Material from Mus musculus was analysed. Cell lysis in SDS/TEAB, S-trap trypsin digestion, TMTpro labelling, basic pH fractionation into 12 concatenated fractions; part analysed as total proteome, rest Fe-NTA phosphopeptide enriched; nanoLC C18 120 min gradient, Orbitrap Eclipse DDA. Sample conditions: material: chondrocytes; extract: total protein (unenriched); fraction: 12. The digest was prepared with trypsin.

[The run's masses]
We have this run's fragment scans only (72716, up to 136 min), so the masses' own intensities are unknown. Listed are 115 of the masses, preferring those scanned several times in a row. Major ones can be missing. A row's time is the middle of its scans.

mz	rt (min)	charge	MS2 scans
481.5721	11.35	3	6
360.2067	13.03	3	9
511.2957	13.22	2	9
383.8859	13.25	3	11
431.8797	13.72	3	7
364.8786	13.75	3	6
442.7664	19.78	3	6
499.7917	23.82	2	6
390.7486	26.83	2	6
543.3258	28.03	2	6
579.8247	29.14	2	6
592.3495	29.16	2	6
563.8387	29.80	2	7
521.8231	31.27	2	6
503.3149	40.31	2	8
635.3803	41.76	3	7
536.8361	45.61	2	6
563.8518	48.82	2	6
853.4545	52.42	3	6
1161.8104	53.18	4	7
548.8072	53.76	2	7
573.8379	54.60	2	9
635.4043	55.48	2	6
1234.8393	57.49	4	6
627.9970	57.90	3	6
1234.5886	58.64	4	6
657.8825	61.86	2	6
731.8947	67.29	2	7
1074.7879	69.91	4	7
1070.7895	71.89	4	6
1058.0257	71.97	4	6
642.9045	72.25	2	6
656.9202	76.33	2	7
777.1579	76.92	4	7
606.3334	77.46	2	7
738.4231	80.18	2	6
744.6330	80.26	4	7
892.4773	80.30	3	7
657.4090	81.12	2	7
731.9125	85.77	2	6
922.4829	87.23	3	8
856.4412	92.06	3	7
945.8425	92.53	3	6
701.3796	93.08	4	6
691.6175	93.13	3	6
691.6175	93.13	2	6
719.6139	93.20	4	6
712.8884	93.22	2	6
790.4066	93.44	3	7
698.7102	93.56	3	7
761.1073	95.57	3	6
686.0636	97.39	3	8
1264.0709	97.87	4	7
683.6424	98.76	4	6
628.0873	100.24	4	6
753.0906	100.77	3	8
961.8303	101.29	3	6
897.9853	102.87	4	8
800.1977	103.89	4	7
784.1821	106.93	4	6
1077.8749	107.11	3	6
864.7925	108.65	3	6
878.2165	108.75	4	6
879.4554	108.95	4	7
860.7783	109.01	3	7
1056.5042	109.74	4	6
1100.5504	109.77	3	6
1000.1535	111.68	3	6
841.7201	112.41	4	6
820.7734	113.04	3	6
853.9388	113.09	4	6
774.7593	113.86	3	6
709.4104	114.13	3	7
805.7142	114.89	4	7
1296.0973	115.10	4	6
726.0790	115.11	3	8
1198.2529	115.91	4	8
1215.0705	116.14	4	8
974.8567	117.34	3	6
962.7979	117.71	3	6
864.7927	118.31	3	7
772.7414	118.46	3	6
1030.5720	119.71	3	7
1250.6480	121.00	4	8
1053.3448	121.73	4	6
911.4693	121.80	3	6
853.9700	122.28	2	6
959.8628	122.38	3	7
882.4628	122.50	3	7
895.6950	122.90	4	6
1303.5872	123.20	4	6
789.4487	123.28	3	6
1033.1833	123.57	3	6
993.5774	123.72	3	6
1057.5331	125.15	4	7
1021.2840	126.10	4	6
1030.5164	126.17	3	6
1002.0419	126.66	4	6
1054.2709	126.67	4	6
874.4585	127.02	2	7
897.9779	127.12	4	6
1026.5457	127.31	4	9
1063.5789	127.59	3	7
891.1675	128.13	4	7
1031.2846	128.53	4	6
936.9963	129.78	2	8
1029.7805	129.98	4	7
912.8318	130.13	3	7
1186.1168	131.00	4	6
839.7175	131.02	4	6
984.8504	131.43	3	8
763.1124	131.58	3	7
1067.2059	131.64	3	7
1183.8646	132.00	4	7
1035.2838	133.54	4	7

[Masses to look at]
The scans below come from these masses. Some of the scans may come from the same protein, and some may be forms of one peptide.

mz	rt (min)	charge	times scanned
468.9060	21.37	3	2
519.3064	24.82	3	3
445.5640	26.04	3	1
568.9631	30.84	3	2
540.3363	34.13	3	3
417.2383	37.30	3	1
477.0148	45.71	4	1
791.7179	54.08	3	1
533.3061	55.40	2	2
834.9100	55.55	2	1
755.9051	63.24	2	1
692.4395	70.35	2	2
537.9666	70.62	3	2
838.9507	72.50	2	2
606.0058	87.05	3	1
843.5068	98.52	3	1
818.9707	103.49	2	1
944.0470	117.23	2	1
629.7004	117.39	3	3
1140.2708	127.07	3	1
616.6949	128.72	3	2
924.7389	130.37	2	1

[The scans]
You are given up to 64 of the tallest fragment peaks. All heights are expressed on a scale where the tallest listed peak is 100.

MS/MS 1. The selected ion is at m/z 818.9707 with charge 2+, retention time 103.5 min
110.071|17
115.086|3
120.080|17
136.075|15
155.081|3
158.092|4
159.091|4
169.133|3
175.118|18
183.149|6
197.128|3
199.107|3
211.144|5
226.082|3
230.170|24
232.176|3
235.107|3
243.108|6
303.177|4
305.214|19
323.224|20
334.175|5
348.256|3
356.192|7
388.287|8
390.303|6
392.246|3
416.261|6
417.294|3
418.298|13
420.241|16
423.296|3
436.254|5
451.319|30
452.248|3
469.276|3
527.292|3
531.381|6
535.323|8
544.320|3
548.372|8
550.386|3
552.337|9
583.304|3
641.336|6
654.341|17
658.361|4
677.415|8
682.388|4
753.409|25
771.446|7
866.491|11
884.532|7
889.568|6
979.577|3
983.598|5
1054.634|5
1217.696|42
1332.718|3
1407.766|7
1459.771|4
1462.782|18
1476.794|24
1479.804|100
Peak annotations:
ion	m/z
y1	175.118
y3	303.177
y4	416.261
y5	544.320
y6	658.361
y7	771.446
y8	884.532
y9	983.598
y10	1054.634
y11	1217.696
b1	420.241
b2	583.304
b3	654.341
b4	753.409
b5	866.491
b6	979.577
y1-NH3	158.092
y5-NH3	527.292
y6-NH3	641.336
a1	392.246
internal-YAV	334.175
internal-LNQ	356.192
internal-ILNQ	469.276
imm. Y	136.075
cleaved tag	305.214
Shortlist:
1. (+304.21)-DYAVILNQLGAR (0.99)
Source protein: Cullin-7 (Cul7, Q8VE73)

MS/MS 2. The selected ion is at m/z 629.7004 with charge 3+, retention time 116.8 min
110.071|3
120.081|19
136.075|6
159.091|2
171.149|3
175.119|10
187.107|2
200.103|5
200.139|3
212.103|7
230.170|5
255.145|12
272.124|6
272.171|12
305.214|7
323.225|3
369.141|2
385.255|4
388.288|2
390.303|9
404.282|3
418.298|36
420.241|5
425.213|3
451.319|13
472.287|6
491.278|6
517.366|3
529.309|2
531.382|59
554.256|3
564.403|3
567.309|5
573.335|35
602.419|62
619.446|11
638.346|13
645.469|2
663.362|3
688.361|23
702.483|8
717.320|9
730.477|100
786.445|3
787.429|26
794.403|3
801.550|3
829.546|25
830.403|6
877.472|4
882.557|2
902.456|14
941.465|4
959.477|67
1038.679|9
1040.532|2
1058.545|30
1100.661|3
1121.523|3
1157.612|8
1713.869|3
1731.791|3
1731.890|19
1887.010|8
Peak annotations:
ion	m/z
y1	175.119
y2	272.171
y3	385.255
y4	472.287
y5	573.335
y6	688.361
y7	787.429
y8	902.456
y9	959.477
y10	1058.545
y11	1157.612
b1	418.298
b2	531.382
b3	602.419
b4	730.477
b5	829.546
b8	1100.661
y2-NH3	255.145
y9-H2O	941.465
y10-H2O	1040.532
a1	390.303
a4	702.483
a5	801.550
internal-AQ	200.103
internal-VGD	272.124
cleaved tag	305.214
Shortlist:
1. (+304.21)-ILAQVVGDVDTSLPR (0.99)
Source protein: 116 kDa U5 small nuclear ribonucleoprotein component (Eftud2, O08810)

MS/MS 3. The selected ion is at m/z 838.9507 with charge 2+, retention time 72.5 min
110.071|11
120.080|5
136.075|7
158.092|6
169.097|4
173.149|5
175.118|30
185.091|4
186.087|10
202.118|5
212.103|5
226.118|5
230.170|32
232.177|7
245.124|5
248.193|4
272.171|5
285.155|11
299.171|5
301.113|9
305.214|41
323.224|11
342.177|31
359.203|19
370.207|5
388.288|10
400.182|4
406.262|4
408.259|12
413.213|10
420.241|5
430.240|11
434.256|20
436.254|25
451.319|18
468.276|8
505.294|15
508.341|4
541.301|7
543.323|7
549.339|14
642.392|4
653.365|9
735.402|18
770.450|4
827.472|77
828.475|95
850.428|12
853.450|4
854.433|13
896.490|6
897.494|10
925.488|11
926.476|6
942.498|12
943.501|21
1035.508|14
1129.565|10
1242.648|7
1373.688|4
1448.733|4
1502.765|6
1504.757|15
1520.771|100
Peak annotations:
ion	m/z
y1	175.118
y3	359.203
y4	430.240
y5	543.323
y6	642.392
y7	770.450
y8	827.472
y9	942.498
b1	436.254
b2	549.339
b4	735.402
b5	850.428
b7	1035.508
y1-NH3	158.092
y2-NH3	245.124
y3-NH3	342.177
y4-NH3	413.213
a1	408.259
internal-GQV	285.155
internal-N(+0.98)GQ	301.113
internal-N(+0.98)GQV	400.182
cleaved tag	305.214
Shortlist:
1. (+304.21)-MLGEN(+0.98)GQVIAPSR (0.99)
Source protein: Cullin-7 (Cul7, Q8VE73)

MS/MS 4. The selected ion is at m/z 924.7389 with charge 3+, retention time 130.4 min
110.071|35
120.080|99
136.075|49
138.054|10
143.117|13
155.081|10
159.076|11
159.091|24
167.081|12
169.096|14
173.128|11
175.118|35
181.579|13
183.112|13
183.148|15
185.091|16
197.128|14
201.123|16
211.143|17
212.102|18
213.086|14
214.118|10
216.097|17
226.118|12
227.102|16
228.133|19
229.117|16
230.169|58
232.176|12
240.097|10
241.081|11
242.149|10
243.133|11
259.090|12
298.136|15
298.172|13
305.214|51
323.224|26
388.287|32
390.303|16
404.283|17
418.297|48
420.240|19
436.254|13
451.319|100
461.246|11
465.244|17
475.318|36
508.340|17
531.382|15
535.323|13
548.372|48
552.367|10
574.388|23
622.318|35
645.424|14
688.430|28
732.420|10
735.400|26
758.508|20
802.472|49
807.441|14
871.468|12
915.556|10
Peak annotations: no ion series assigned
Shortlist: unknown

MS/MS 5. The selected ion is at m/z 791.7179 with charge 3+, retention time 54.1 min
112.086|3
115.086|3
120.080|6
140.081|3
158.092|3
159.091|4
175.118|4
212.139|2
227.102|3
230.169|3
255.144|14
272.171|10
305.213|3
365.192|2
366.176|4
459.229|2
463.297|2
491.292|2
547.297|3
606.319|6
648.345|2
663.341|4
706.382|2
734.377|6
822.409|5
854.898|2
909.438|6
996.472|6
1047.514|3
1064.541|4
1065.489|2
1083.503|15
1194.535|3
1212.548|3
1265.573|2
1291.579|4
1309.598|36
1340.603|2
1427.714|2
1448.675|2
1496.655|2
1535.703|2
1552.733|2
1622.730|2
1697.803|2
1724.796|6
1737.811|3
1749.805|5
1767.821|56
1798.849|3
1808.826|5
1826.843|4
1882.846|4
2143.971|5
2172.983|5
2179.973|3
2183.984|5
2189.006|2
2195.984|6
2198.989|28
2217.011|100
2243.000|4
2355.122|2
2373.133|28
Peak annotations:
ion	m/z
y1	175.118
y2	272.171
y4	547.297
y5	648.345
y7	822.409
y8	909.438
y9	996.472
y10	1083.503
y11	1212.548
y12	1309.598
y14	1552.733
y17	1767.821
y18	1882.846
b1	491.292
b2	606.319
b3	663.341
b4	734.377
b7	1064.541
b15	1826.843
y1-NH3	158.092
y2-NH3	255.144
y10-H2O	1065.489
y11-H2O	1194.535
y12-H2O	1291.579
y13-NH3	1448.675
y14-NH3	1535.703
y15-NH3	1622.730
y17-H2O	1749.805
b7-NH3	1047.514
b15-H2O	1808.826
a1	463.297
a4	706.382
a15	1798.849
prec	2373.133
internal-PE	227.102
imm. R-NH3	112.086
imm. F	120.080
imm. W	159.091
cleaved tag	305.213
Shortlist:
1. (+304.21)-WDGASSRPESSSSSTFQPR (0.99)
Source protein: Cullin-7 (Cul7, Q8VE73)

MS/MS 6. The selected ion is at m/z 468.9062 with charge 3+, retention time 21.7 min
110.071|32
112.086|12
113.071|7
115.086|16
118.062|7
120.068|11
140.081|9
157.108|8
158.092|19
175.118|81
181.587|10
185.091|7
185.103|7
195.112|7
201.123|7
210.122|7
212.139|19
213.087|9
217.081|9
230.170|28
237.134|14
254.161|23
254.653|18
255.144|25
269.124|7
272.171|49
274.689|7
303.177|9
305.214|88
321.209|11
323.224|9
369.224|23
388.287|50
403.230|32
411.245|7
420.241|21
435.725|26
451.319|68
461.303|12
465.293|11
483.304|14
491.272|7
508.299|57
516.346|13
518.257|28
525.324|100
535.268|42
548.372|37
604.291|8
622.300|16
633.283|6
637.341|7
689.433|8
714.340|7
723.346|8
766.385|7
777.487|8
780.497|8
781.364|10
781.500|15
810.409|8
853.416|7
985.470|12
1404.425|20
Peak annotations:
ion	m/z
y1	175.118
y2	272.171
y4	525.324
y7++	435.725
y8	985.470
b1	420.241
b2	535.268
b3	622.300
y1-H2O	157.108
y1-NH3	158.092
y2-H2O	254.161
y2-NH3	255.144
y3-NH3	411.245
y4-NH3	508.299
y4-NH3++	254.653
y5-NH3	637.341
y6-NH3	766.385
y7-NH3	853.416
b3-H2O	604.291
imm. R-NH3	112.086
cleaved tag	305.214
Shortlist:
1. (+304.21)-DDSEEPRPR (0.99)
Source protein: Cullin-7 (Cul7, Q8VE73)

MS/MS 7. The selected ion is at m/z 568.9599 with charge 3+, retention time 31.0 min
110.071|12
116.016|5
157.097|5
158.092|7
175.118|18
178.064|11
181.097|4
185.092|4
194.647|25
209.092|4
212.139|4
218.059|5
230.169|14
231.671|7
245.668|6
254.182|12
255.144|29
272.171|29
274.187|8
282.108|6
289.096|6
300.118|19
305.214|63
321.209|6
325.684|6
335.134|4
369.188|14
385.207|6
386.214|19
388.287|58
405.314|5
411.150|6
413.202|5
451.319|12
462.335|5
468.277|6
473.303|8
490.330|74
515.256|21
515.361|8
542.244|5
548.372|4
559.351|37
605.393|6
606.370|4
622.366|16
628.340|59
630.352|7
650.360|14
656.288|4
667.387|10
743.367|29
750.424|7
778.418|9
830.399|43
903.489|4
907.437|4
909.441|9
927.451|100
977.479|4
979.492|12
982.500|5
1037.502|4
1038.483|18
Peak annotations:
ion	m/z
y1	175.118
y2	272.171
y3	386.214
y4	515.256
y5	628.340
y6	743.367
y7	830.399
y8	927.451
b2	490.330
b2++	245.668
b3	650.360
b3++	325.684
b4	778.418
y1-NH3	158.092
y2-NH3	255.144
y3-NH3	369.188
y8-H2O	909.441
y9-H2O	1037.502
y9-NH3	1038.483
b2-NH3	473.303
a1	405.314
a2	462.335
a3	622.366
a4	750.424
internal-PS-CO	157.097
internal-PS	185.092
internal-GC(+57.02)	218.059
internal-PSD-H2O	282.108
internal-C(+57.02)Q	289.096
internal-PSD	300.118
internal-PSDI	413.202
internal-PSDIE	542.244
internal-PSDIEN	656.288
cleaved tag	305.214
Shortlist:
1. (+304.21)-KGC(+57.02)QPSDIENPR (0.60)
2. K(+304.21)GC(+57.02)QPSDIENPR (0.40)
Localization is not certain.
Source protein: Integrin beta-1 (Itgb1, P09055)

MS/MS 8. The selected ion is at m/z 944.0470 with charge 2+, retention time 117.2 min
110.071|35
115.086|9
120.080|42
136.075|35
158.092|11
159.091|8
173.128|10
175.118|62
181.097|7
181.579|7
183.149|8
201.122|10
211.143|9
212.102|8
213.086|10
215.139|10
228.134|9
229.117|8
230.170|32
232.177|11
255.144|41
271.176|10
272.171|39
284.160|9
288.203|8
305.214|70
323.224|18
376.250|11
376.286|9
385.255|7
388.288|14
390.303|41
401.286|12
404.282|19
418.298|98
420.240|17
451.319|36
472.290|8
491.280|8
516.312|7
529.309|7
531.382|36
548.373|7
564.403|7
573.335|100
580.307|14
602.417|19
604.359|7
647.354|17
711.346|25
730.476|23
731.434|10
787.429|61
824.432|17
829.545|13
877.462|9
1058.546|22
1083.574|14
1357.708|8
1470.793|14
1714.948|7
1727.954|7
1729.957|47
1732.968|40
Same neutral mass as scan 2, in a different charge state and at about the same time. Shared peaks include scan 2's b5, y1, y2, y3, y4, y5, y7 and y10.
Peak annotations:
ion	m/z
y1	175.118
y2	272.171
y3	385.255
y4	472.290
y5	573.335
y7	787.429
y10	1058.546
b1	418.298
b2	531.382
b3	602.417
b4	730.476
b5	829.545
y1-NH3	158.092
y2-NH3	255.144
a1	390.303
internal-SL-CO	173.128
internal-LP-CO	183.149
internal-SL	201.122
internal-LP	211.143
internal-QV	228.134
cleaved tag	305.214
Shortlist:
1. (+304.21)-ILAQVVGDVDTSLPR (0.99)
Source protein: 116 kDa U5 small nuclear ribonucleoprotein component (Eftud2, O08810)

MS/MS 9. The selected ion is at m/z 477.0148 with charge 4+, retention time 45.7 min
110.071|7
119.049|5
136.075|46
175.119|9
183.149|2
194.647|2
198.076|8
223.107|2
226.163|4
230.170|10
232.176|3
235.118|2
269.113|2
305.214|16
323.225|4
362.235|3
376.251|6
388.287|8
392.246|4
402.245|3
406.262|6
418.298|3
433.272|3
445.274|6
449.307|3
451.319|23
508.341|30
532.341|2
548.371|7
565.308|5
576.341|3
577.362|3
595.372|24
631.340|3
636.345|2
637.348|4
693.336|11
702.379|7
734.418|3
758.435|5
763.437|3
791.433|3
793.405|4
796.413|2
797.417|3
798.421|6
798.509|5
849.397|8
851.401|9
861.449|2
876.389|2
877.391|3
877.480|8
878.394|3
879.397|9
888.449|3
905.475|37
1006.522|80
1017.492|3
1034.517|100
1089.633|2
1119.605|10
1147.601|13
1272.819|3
Peak annotations:
ion	m/z
y1	451.319
y1++	226.163
y2	508.341
y3	595.372
y4	758.435
b2	576.341
b4	791.433
b5	905.475
b6	1034.517
b7	1147.601
y3-H2O	577.362
b5-NH3	888.449
b6-NH3	1017.492
a4	763.437
a5	877.480
a6	1006.522
a7	1119.605
imm. Y	136.075
cleaved tag	305.214
Shortlist:
1. (+304.21)-RDNTNEIYSGK(+304.21) (0.99)
Source protein: Integrin beta-1 (Itgb1, P09055)

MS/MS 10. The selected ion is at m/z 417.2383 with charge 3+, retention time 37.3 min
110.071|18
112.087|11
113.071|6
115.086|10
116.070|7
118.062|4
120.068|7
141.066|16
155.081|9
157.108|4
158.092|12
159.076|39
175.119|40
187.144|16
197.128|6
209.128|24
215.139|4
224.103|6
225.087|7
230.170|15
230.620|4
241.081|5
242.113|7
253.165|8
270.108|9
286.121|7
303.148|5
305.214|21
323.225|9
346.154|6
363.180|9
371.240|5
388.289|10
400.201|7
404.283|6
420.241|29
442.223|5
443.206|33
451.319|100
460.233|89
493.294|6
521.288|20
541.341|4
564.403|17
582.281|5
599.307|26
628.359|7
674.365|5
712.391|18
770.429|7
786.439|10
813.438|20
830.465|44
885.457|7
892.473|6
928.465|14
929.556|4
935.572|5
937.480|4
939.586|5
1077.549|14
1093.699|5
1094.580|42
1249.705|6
Peak annotations:
ion	m/z
y1	175.119
y3	363.180
y4	460.233
y4++	230.620
y7	830.465
b1	420.241
b2	521.288
y1-H2O	157.108
y1-NH3	158.092
y3-NH3	346.154
y4-H2O	442.223
y4-NH3	443.206
y5-NH3	599.307
y6-NH3	712.391
y7-NH3	813.438
a2	493.294
prec	1249.705
internal-PGM	286.121
internal-TLR	371.240
imm. R-NH3	112.087
cleaved tag	305.214
Shortlist:
1. (+304.21)-DTLRPGMR (0.99)
Source protein: Cullin-7 (Cul7, Q8VE73)

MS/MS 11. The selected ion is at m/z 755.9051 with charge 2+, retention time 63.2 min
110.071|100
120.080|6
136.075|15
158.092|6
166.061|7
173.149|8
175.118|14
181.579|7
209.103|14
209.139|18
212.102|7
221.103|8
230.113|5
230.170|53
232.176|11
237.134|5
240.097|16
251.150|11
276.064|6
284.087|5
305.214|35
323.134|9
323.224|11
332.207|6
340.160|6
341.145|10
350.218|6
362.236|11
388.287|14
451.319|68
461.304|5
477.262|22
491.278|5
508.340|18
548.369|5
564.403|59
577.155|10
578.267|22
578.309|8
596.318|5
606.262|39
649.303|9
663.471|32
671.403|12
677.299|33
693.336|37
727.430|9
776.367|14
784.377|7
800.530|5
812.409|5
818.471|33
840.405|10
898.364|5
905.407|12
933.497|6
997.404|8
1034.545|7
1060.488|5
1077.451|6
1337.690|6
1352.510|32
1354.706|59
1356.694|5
Peak annotations:
ion	m/z
y1	451.319
y2	508.340
y3	671.403
y4	818.471
y5	933.497
y6	1034.545
b1	362.236
b2	477.262
b3	578.309
b4	693.336
b5	840.405
b7	1060.488
a5	812.409
imm. F	120.080
imm. Y	136.075
cleaved tag	305.214
Shortlist:
1. (+304.21)-GDTN(+0.98)FYGK(+304.21) (0.99)
Source protein: Methylmalonate-semialdehyde/malonate-semialdehyde dehydrogenase [acylating], mitochondrial (Aldh6a1, Q9EQ20)

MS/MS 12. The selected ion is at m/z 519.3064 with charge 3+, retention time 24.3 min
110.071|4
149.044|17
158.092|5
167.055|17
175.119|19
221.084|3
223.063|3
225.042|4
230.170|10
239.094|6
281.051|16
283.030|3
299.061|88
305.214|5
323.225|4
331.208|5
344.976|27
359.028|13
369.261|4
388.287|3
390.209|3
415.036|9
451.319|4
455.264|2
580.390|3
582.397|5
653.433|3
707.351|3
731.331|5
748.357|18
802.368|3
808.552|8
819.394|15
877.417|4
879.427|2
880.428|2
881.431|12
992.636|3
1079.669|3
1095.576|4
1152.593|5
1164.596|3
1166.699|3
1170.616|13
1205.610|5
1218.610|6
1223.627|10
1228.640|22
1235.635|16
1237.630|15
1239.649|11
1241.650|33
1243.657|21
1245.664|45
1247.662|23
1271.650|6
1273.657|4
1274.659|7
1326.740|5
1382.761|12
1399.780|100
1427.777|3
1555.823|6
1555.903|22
Peak annotations:
ion	m/z
y1	175.119
y3	390.209
y7	748.357
y8	819.394
b1++	369.261
b2	808.552
b4	992.636
b5	1079.669
b6	1166.699
y1-NH3	158.092
y7-NH3	731.331
y8-NH3	802.368
prec	1555.903
cleaved tag	305.214
Shortlist:
1. (+304.21)-K(+304.21)APSSSSQR (0.90)
Source protein: 116 kDa U5 small nuclear ribonucleoprotein component (Eftud2, O08810)

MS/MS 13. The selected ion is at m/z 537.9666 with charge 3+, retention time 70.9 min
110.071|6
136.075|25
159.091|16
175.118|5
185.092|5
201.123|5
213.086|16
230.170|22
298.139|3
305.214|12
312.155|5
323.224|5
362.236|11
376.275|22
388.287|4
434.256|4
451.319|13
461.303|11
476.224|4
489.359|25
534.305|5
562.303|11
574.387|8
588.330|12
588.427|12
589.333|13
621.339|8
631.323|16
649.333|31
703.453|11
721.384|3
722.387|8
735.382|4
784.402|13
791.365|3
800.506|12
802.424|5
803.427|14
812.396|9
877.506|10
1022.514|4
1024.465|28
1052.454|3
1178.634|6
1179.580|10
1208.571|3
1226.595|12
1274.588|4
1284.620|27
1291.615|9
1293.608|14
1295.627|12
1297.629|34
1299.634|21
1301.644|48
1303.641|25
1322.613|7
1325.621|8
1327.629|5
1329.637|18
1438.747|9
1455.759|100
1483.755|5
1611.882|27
Peak annotations: no ion series assigned
Shortlist: not identified

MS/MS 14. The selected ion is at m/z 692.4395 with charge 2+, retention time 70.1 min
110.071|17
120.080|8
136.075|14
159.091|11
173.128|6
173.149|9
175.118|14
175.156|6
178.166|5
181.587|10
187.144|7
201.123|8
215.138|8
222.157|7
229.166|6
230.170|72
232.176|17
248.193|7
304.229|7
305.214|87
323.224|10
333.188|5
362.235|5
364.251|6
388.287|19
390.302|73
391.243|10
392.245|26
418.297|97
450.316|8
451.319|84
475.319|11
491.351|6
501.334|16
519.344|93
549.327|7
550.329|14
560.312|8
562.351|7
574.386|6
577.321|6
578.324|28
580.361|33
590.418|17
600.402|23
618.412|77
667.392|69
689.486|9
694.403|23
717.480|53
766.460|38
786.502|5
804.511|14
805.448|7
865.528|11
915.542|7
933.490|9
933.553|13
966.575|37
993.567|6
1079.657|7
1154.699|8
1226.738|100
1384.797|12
Peak annotations:
ion	m/z
y1	451.319
y2	580.361
y3	667.392
y4	766.460
y5	865.528
y6	966.575
b1	418.297
b2	519.344
b3	618.412
b4	717.480
b5	804.511
b6	933.553
y2-H2O	562.351
b2-H2O	501.334
b3-H2O	600.402
b5-H2O	786.502
b6-H2O	915.542
a1	390.302
a2	491.351
a3	590.418
a4	689.486
internal-TV-CO	173.128
internal-TV	201.123
cleaved tag	305.214
Shortlist:
1. (+304.21)-ITVVSEK(+304.21) (0.99)
Source protein: Ribosomal protein eL22-like 1 (Rpl22l1, Q9D7S7)

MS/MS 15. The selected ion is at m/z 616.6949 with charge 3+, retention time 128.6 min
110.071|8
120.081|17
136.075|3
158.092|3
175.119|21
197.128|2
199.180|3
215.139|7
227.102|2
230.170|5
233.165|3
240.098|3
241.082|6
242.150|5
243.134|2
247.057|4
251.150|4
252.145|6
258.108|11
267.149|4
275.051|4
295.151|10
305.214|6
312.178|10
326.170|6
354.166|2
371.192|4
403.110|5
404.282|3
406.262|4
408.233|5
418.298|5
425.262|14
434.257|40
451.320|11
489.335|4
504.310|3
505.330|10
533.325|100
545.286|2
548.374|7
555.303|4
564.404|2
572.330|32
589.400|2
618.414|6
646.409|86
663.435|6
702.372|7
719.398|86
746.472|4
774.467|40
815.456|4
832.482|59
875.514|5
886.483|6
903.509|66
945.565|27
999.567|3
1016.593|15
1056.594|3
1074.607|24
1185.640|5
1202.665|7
Peak annotations:
ion	m/z
y1	175.119
y2	312.178
y3	425.262
y4	572.330
y5	719.398
y6	832.482
y7	945.565
y8	1074.607
y9	1202.665
b1	434.257
b2	533.325
b3	646.409
b4	774.467
b5	903.509
b6	1016.593
y1-NH3	158.092
y2-NH3	295.151
y3-NH3	408.233
y4-NH3	555.303
y5-NH3	702.372
y6-NH3	815.456
y8-H2O	1056.594
y9-NH3	1185.640
b5-NH3	886.483
b6-NH3	999.567
a1	406.262
a2	505.330
a3	618.414
a4	746.472
a5	875.514
internal-EL-CO	215.139
internal-QE-H2O	240.098
internal-LQ	242.150
internal-EL	243.134
internal-LH	251.150
internal-QE	258.108
internal-LQE	371.192
internal-FFLH	545.286
imm. H	110.071
imm. F	120.081
cleaved tag	305.214
Shortlist:
1. (+304.21)-EVLQELIFFLHR (0.99)
Source protein: Cullin-7 (Cul7, Q8VE73)

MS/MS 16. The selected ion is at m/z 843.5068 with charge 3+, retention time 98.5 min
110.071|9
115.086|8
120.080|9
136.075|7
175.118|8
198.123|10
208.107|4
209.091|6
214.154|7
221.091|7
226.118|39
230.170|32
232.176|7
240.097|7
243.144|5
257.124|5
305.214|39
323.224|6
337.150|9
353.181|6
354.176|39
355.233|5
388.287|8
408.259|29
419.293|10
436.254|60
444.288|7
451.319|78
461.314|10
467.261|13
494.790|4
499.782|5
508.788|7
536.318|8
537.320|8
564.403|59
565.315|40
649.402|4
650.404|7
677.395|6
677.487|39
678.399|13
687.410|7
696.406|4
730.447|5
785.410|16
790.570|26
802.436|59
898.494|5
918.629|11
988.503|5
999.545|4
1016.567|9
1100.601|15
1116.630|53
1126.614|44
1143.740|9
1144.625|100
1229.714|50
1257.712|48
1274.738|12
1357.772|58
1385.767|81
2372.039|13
Peak annotations:
ion	m/z
y1	451.319
y2	564.403
y3	677.487
y4	790.570
y5	918.629
y7	1143.740
b1	461.314
b3	687.410
b4	802.436
b6	1016.567
b6++	508.788
b7	1144.625
b8	1257.712
b9	1385.767
b4-NH3	785.410
b5-NH3	898.494
b6-NH3	999.545
b6-H2O++	499.782
b7-H2O	1126.614
a7	1116.630
a8	1229.714
a9	1357.772
internal-QP-CO	198.123
internal-QP	226.118
internal-QQ	257.124
internal-QPQ	354.176
internal-QLL	355.233
internal-QIQP	467.261
cleaved tag	305.214
Shortlist:
1. (+304.21)-RPEDITQIQPQQLLLK(+304.21) (0.99)
Source protein: Integrin beta-1 (Itgb1, P09055)

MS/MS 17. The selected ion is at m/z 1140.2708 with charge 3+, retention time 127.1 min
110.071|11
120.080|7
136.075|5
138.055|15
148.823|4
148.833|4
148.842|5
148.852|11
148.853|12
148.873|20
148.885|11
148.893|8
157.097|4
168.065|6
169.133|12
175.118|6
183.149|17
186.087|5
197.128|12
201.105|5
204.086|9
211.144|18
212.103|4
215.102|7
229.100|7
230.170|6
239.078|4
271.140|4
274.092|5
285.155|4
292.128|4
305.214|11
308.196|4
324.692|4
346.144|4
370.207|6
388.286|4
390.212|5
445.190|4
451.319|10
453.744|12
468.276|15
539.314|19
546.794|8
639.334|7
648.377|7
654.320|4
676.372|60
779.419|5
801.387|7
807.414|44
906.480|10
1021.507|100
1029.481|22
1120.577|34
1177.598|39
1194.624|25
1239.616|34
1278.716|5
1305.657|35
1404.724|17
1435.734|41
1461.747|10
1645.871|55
Peak annotations:
ion	m/z
y1	175.118
y6	654.320
y7	801.387
y9	1029.481
y11	1239.616
y13	1435.734
y15	1645.871
b1	468.276
b2	539.314
b3	676.372
b4	807.414
b5	906.480
b5++	453.744
b6	1021.507
b7	1120.577
b8	1177.598
b9	1305.657
b10	1404.724
b11	1461.747
a3	648.377
a4	779.419
internal-VG	157.097
internal-VP-CO	169.133
internal-PI-CO	183.149
internal-GQ	186.087
internal-VP	197.128
internal-PM-CO	201.105
internal-PI	211.144
internal-VD	215.102
internal-PM	229.100
internal-GVN	271.140
internal-VGQ	285.155
internal-PIP	308.196
internal-MVD	346.144
internal-VGVN	370.207
imm. H	110.071
imm. F	120.080
imm. Y	136.075
cleaved tag	305.214
Shortlist:
1. (+304.21)-YAHMVDVGQVGVNVPIPVPLPMFSFTGSR (0.99)
Source protein: Methylmalonate-semialdehyde/malonate-semialdehyde dehydrogenase [acylating], mitochondrial (Aldh6a1, Q9EQ20)

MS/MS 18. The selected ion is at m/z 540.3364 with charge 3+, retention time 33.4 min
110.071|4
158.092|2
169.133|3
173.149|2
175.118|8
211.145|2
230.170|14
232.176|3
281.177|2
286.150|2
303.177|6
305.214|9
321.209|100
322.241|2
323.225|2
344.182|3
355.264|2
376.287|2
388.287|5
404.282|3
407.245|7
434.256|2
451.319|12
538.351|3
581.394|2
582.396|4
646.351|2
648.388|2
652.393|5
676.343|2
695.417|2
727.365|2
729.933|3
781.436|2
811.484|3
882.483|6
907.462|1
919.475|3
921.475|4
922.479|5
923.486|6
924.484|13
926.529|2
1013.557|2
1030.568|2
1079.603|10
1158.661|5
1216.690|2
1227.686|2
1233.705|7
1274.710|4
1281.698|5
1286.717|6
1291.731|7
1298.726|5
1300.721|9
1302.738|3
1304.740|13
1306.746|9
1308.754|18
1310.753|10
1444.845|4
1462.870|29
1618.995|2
Peak annotations:
ion	m/z
y1	451.319
y2	538.351
y4	652.393
y5	781.436
y6	882.483
prec	1618.995
cleaved tag	305.214
Shortlist:
1. (+304.21)-K(+304.21)TEGGSK(+304.21) (0.90)
Source protein: MKIAA0297 protein (Tecpr2, Q6ZQE1)

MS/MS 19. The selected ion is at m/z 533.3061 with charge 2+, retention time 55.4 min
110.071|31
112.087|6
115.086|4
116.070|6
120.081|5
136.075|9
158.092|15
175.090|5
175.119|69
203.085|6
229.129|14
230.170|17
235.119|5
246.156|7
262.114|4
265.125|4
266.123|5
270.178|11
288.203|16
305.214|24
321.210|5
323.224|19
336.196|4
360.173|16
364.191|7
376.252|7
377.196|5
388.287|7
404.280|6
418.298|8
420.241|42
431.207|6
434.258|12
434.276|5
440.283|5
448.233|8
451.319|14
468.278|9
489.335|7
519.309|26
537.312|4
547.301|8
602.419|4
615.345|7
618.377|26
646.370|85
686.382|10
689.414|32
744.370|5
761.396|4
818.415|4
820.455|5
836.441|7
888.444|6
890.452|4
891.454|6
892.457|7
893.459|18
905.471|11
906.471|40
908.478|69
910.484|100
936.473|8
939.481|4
Peak annotations:
ion	m/z
y1	175.119
y2	246.156
y3	377.196
y4	448.233
y5	547.301
y6	646.370
b1	420.241
b2	519.309
b3	618.377
b4	689.414
b5	820.455
y1-NH3	158.092
y2-NH3	229.129
y3-NH3	360.173
y4-NH3	431.207
imm. R-NH3	112.087
cleaved tag	305.214
Shortlist:
1. (+304.21)-DVVAMAR (0.99)
Source protein: ATP-dependent RNA helicase DDX54 (Ddx54, Q8K4L0) (or a close relative)

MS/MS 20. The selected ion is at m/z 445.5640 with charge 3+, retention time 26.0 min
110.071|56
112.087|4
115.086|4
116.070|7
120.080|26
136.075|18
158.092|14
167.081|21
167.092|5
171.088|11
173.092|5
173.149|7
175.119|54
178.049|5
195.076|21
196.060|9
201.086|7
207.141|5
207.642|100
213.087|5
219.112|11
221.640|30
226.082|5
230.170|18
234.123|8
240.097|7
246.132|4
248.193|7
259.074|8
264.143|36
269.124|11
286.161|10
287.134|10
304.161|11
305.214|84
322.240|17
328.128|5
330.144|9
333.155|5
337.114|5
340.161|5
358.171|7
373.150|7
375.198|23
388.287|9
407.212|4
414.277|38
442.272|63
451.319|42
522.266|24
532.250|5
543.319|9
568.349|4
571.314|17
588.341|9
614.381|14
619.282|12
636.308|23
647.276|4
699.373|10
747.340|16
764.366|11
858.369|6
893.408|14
Peak annotations:
ion	m/z
y1	175.119
y2	304.161
y3	375.198
y4	522.266
y5	636.308
y6	764.366
y7	893.408
b1	442.272
b1++	221.640
b2	571.314
b2++	286.161
b3	699.373
b4++	407.212
y1-NH3	158.092
y2-NH3	287.134
y3-NH3	358.171
y5-NH3	619.282
y6-NH3	747.340
a1	414.277
a2	543.319
internal-AE-CO	173.092
internal-AE	201.086
internal-FA	219.112
internal-NFA	333.155
imm. H	110.071
imm. R-NH3	112.087
imm. F	120.080
cleaved tag	305.214
Shortlist:
1. (+304.21)-HEQNFAER (0.99)
Source protein: Cullin-7 (Cul7, Q8VE73)

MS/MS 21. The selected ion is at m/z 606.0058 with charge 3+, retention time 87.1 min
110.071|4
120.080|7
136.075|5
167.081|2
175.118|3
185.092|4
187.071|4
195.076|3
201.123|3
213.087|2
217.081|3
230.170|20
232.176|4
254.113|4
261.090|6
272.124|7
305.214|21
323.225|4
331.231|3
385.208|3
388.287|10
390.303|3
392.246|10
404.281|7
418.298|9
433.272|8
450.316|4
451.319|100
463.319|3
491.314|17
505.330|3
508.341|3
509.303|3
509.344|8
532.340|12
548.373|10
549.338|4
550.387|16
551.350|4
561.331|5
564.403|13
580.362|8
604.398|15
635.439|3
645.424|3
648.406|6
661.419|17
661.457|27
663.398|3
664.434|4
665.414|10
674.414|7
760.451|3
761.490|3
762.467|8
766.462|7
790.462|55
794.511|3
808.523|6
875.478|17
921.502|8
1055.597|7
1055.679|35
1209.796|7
Peak annotations:
ion	m/z
y1	451.319
y2	550.387
y3	665.414
y4	766.462
b1	392.246
b2	491.314
b3	604.398
b4	661.419
b5	790.462
b6	921.502
a2	463.319
a5	762.467
internal-GE	187.071
internal-TD	217.081
internal-EM	261.090
cleaved tag	305.214
Shortlist:
1. (+304.21)-SVLGEMETDVK(+304.21) (0.99)
Source protein: Cullin-7 (Cul7, Q8VE73)

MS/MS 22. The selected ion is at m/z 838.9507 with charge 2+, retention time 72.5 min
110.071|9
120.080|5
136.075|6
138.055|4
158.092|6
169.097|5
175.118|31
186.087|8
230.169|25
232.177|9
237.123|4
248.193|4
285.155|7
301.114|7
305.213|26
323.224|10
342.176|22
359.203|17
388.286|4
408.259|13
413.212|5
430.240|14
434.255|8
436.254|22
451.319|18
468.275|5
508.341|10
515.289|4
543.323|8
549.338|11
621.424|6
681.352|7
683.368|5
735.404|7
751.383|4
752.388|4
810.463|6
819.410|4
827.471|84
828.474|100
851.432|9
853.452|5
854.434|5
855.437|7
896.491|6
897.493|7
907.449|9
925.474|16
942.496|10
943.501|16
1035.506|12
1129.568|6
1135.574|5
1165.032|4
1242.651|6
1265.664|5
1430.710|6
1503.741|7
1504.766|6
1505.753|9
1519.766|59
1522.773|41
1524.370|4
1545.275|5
Same precursor as scan 3 and at about the same time. Recurring here: that scan's b4, b7, y1, y3, y4, y5, y8 and y9.
Peak annotations:
ion	m/z
y1	175.118
y3	359.203
y4	430.240
y5	543.323
y8	827.471
y9	942.496
b1	436.254
b2	549.338
b4	735.404
b6	907.449
b7	1035.506
y1-NH3	158.092
y3-NH3	342.176
y4-NH3	413.212
y9-NH3	925.474
a1	408.259
internal-GQV	285.155
internal-N(+0.98)GQ	301.114
cleaved tag	305.213
Shortlist:
1. (+304.21)-MLGEN(+0.98)GQVIAPSR (0.99)
Source protein: Cullin-7 (Cul7, Q8VE73)

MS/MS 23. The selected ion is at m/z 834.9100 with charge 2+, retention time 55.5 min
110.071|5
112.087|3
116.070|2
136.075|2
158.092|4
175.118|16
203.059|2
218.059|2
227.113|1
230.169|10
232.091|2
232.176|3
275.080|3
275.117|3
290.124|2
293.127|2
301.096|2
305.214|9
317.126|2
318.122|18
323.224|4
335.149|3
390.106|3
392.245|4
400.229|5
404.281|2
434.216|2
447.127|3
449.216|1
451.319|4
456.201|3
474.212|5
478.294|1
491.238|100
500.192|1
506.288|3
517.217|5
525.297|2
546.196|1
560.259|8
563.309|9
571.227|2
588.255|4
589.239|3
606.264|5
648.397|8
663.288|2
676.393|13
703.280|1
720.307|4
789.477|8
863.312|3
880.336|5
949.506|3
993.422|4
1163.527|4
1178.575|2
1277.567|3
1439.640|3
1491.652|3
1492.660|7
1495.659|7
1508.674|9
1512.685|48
Peak annotations:
ion	m/z
y1	175.118
y2	335.149
y3	434.216
y4	491.238
y5	606.264
y6	663.288
y7	720.307
y8	880.336
y9	993.422
y11	1163.527
y12	1277.567
b1	392.245
b2	506.288
b3	563.309
b4	676.393
b5	789.477
b6	949.506
b9	1178.575
y1-NH3	158.092
y2-NH3	318.122
y4-NH3	474.212
y5-NH3	589.239
y7-NH3	703.280
y8-NH3	863.312
a2	478.294
a4	648.397
internal-C(+57.02)G	218.059
internal-C(+57.02)GG	275.080
internal-GVC(+57.02)	317.126
internal-C(+57.02)GGN(+0.98)	390.106
imm. R-NH3	112.087
cleaved tag	305.214
Shortlist:
1. (+304.21)-SNGLIC(+57.02)GGN(+0.98)GVC(+57.02)R (0.99)
Source protein: Integrin beta-1 (Itgb1, P09055)

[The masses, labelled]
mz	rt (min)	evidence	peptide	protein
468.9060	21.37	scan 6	(+304.21)-DDSEEPRPR	Cul7
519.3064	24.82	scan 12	(+304.21)-K(+304.21)APSSSSQR	Eftud2
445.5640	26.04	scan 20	(+304.21)-HEQNFAER	Cul7
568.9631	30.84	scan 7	(+304.21)-KGC(+57.02)QPSDIENPR (site uncertain)	Itgb1
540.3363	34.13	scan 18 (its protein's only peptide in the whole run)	(+304.21)-K(+304.21)TEGGSK(+304.21)	Tecpr2 (rests on one peptide)
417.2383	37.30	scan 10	(+304.21)-DTLRPGMR	Cul7
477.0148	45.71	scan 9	(+304.21)-RDNTNEIYSGK(+304.21)	Itgb1
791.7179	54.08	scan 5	(+304.21)-WDGASSRPESSSSSTFQPR	Cul7
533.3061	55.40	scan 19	(+304.21)-DVVAMAR	Ddx54 (or a close relative)
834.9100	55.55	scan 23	(+304.21)-SNGLIC(+57.02)GGN(+0.98)GVC(+57.02)R	Itgb1
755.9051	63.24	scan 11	(+304.21)-GDTN(+0.98)FYGK(+304.21)	Aldh6a1
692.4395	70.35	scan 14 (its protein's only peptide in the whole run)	(+304.21)-ITVVSEK(+304.21)	Rpl22l1 (rests on one peptide)
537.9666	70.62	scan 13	unknown	-
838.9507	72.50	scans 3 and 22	(+304.21)-MLGEN(+0.98)GQVIAPSR	Cul7
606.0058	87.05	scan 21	(+304.21)-SVLGEMETDVK(+304.21)	Cul7
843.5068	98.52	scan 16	(+304.21)-RPEDITQIQPQQLLLK(+304.21)	Itgb1
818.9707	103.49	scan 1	(+304.21)-DYAVILNQLGAR	Cul7
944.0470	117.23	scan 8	(+304.21)-ILAQVVGDVDTSLPR	Eftud2
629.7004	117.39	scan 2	(+304.21)-ILAQVVGDVDTSLPR	Eftud2
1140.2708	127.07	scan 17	(+304.21)-YAHMVDVGQVGVNVPIPVPLPMFSFTGSR	Aldh6a1
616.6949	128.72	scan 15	(+304.21)-EVLQELIFFLHR	Cul7
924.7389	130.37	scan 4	unknown	-

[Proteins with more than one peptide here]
- Scans 1, 3, 5, 6, 10, 15, 20, 21 and 22: 8 peptides of Cullin-7 (Cul7, Q8VE73). These scans cover residues 80-92, 103-113, 311-329, 364-371, 702-713, 720-731, 999-1006 and 1520-1528 of its 1689 residues.
- Scans 2, 8 and 12: 2 peptides of 116 kDa U5 small nuclear ribonucleoprotein component (Eftud2, O08810). These scans cover residues 358-366 and 379-393 of its 971 residues.
- Scans 7, 9, 16 and 23: 4 peptides of Integrin beta-1 (Itgb1, P09055). These scans cover residues 73-84, 107-122, 541-551 and 563-575 of its 798 residues.
- Scans 11 and 17: 2 peptides of Methylmalonate-semialdehyde/malonate-semialdehyde dehydrogenase [acylating], mitochondrial (Aldh6a1, Q9EQ20). These scans cover residues 460-488 and 493-500 of its 535 residues.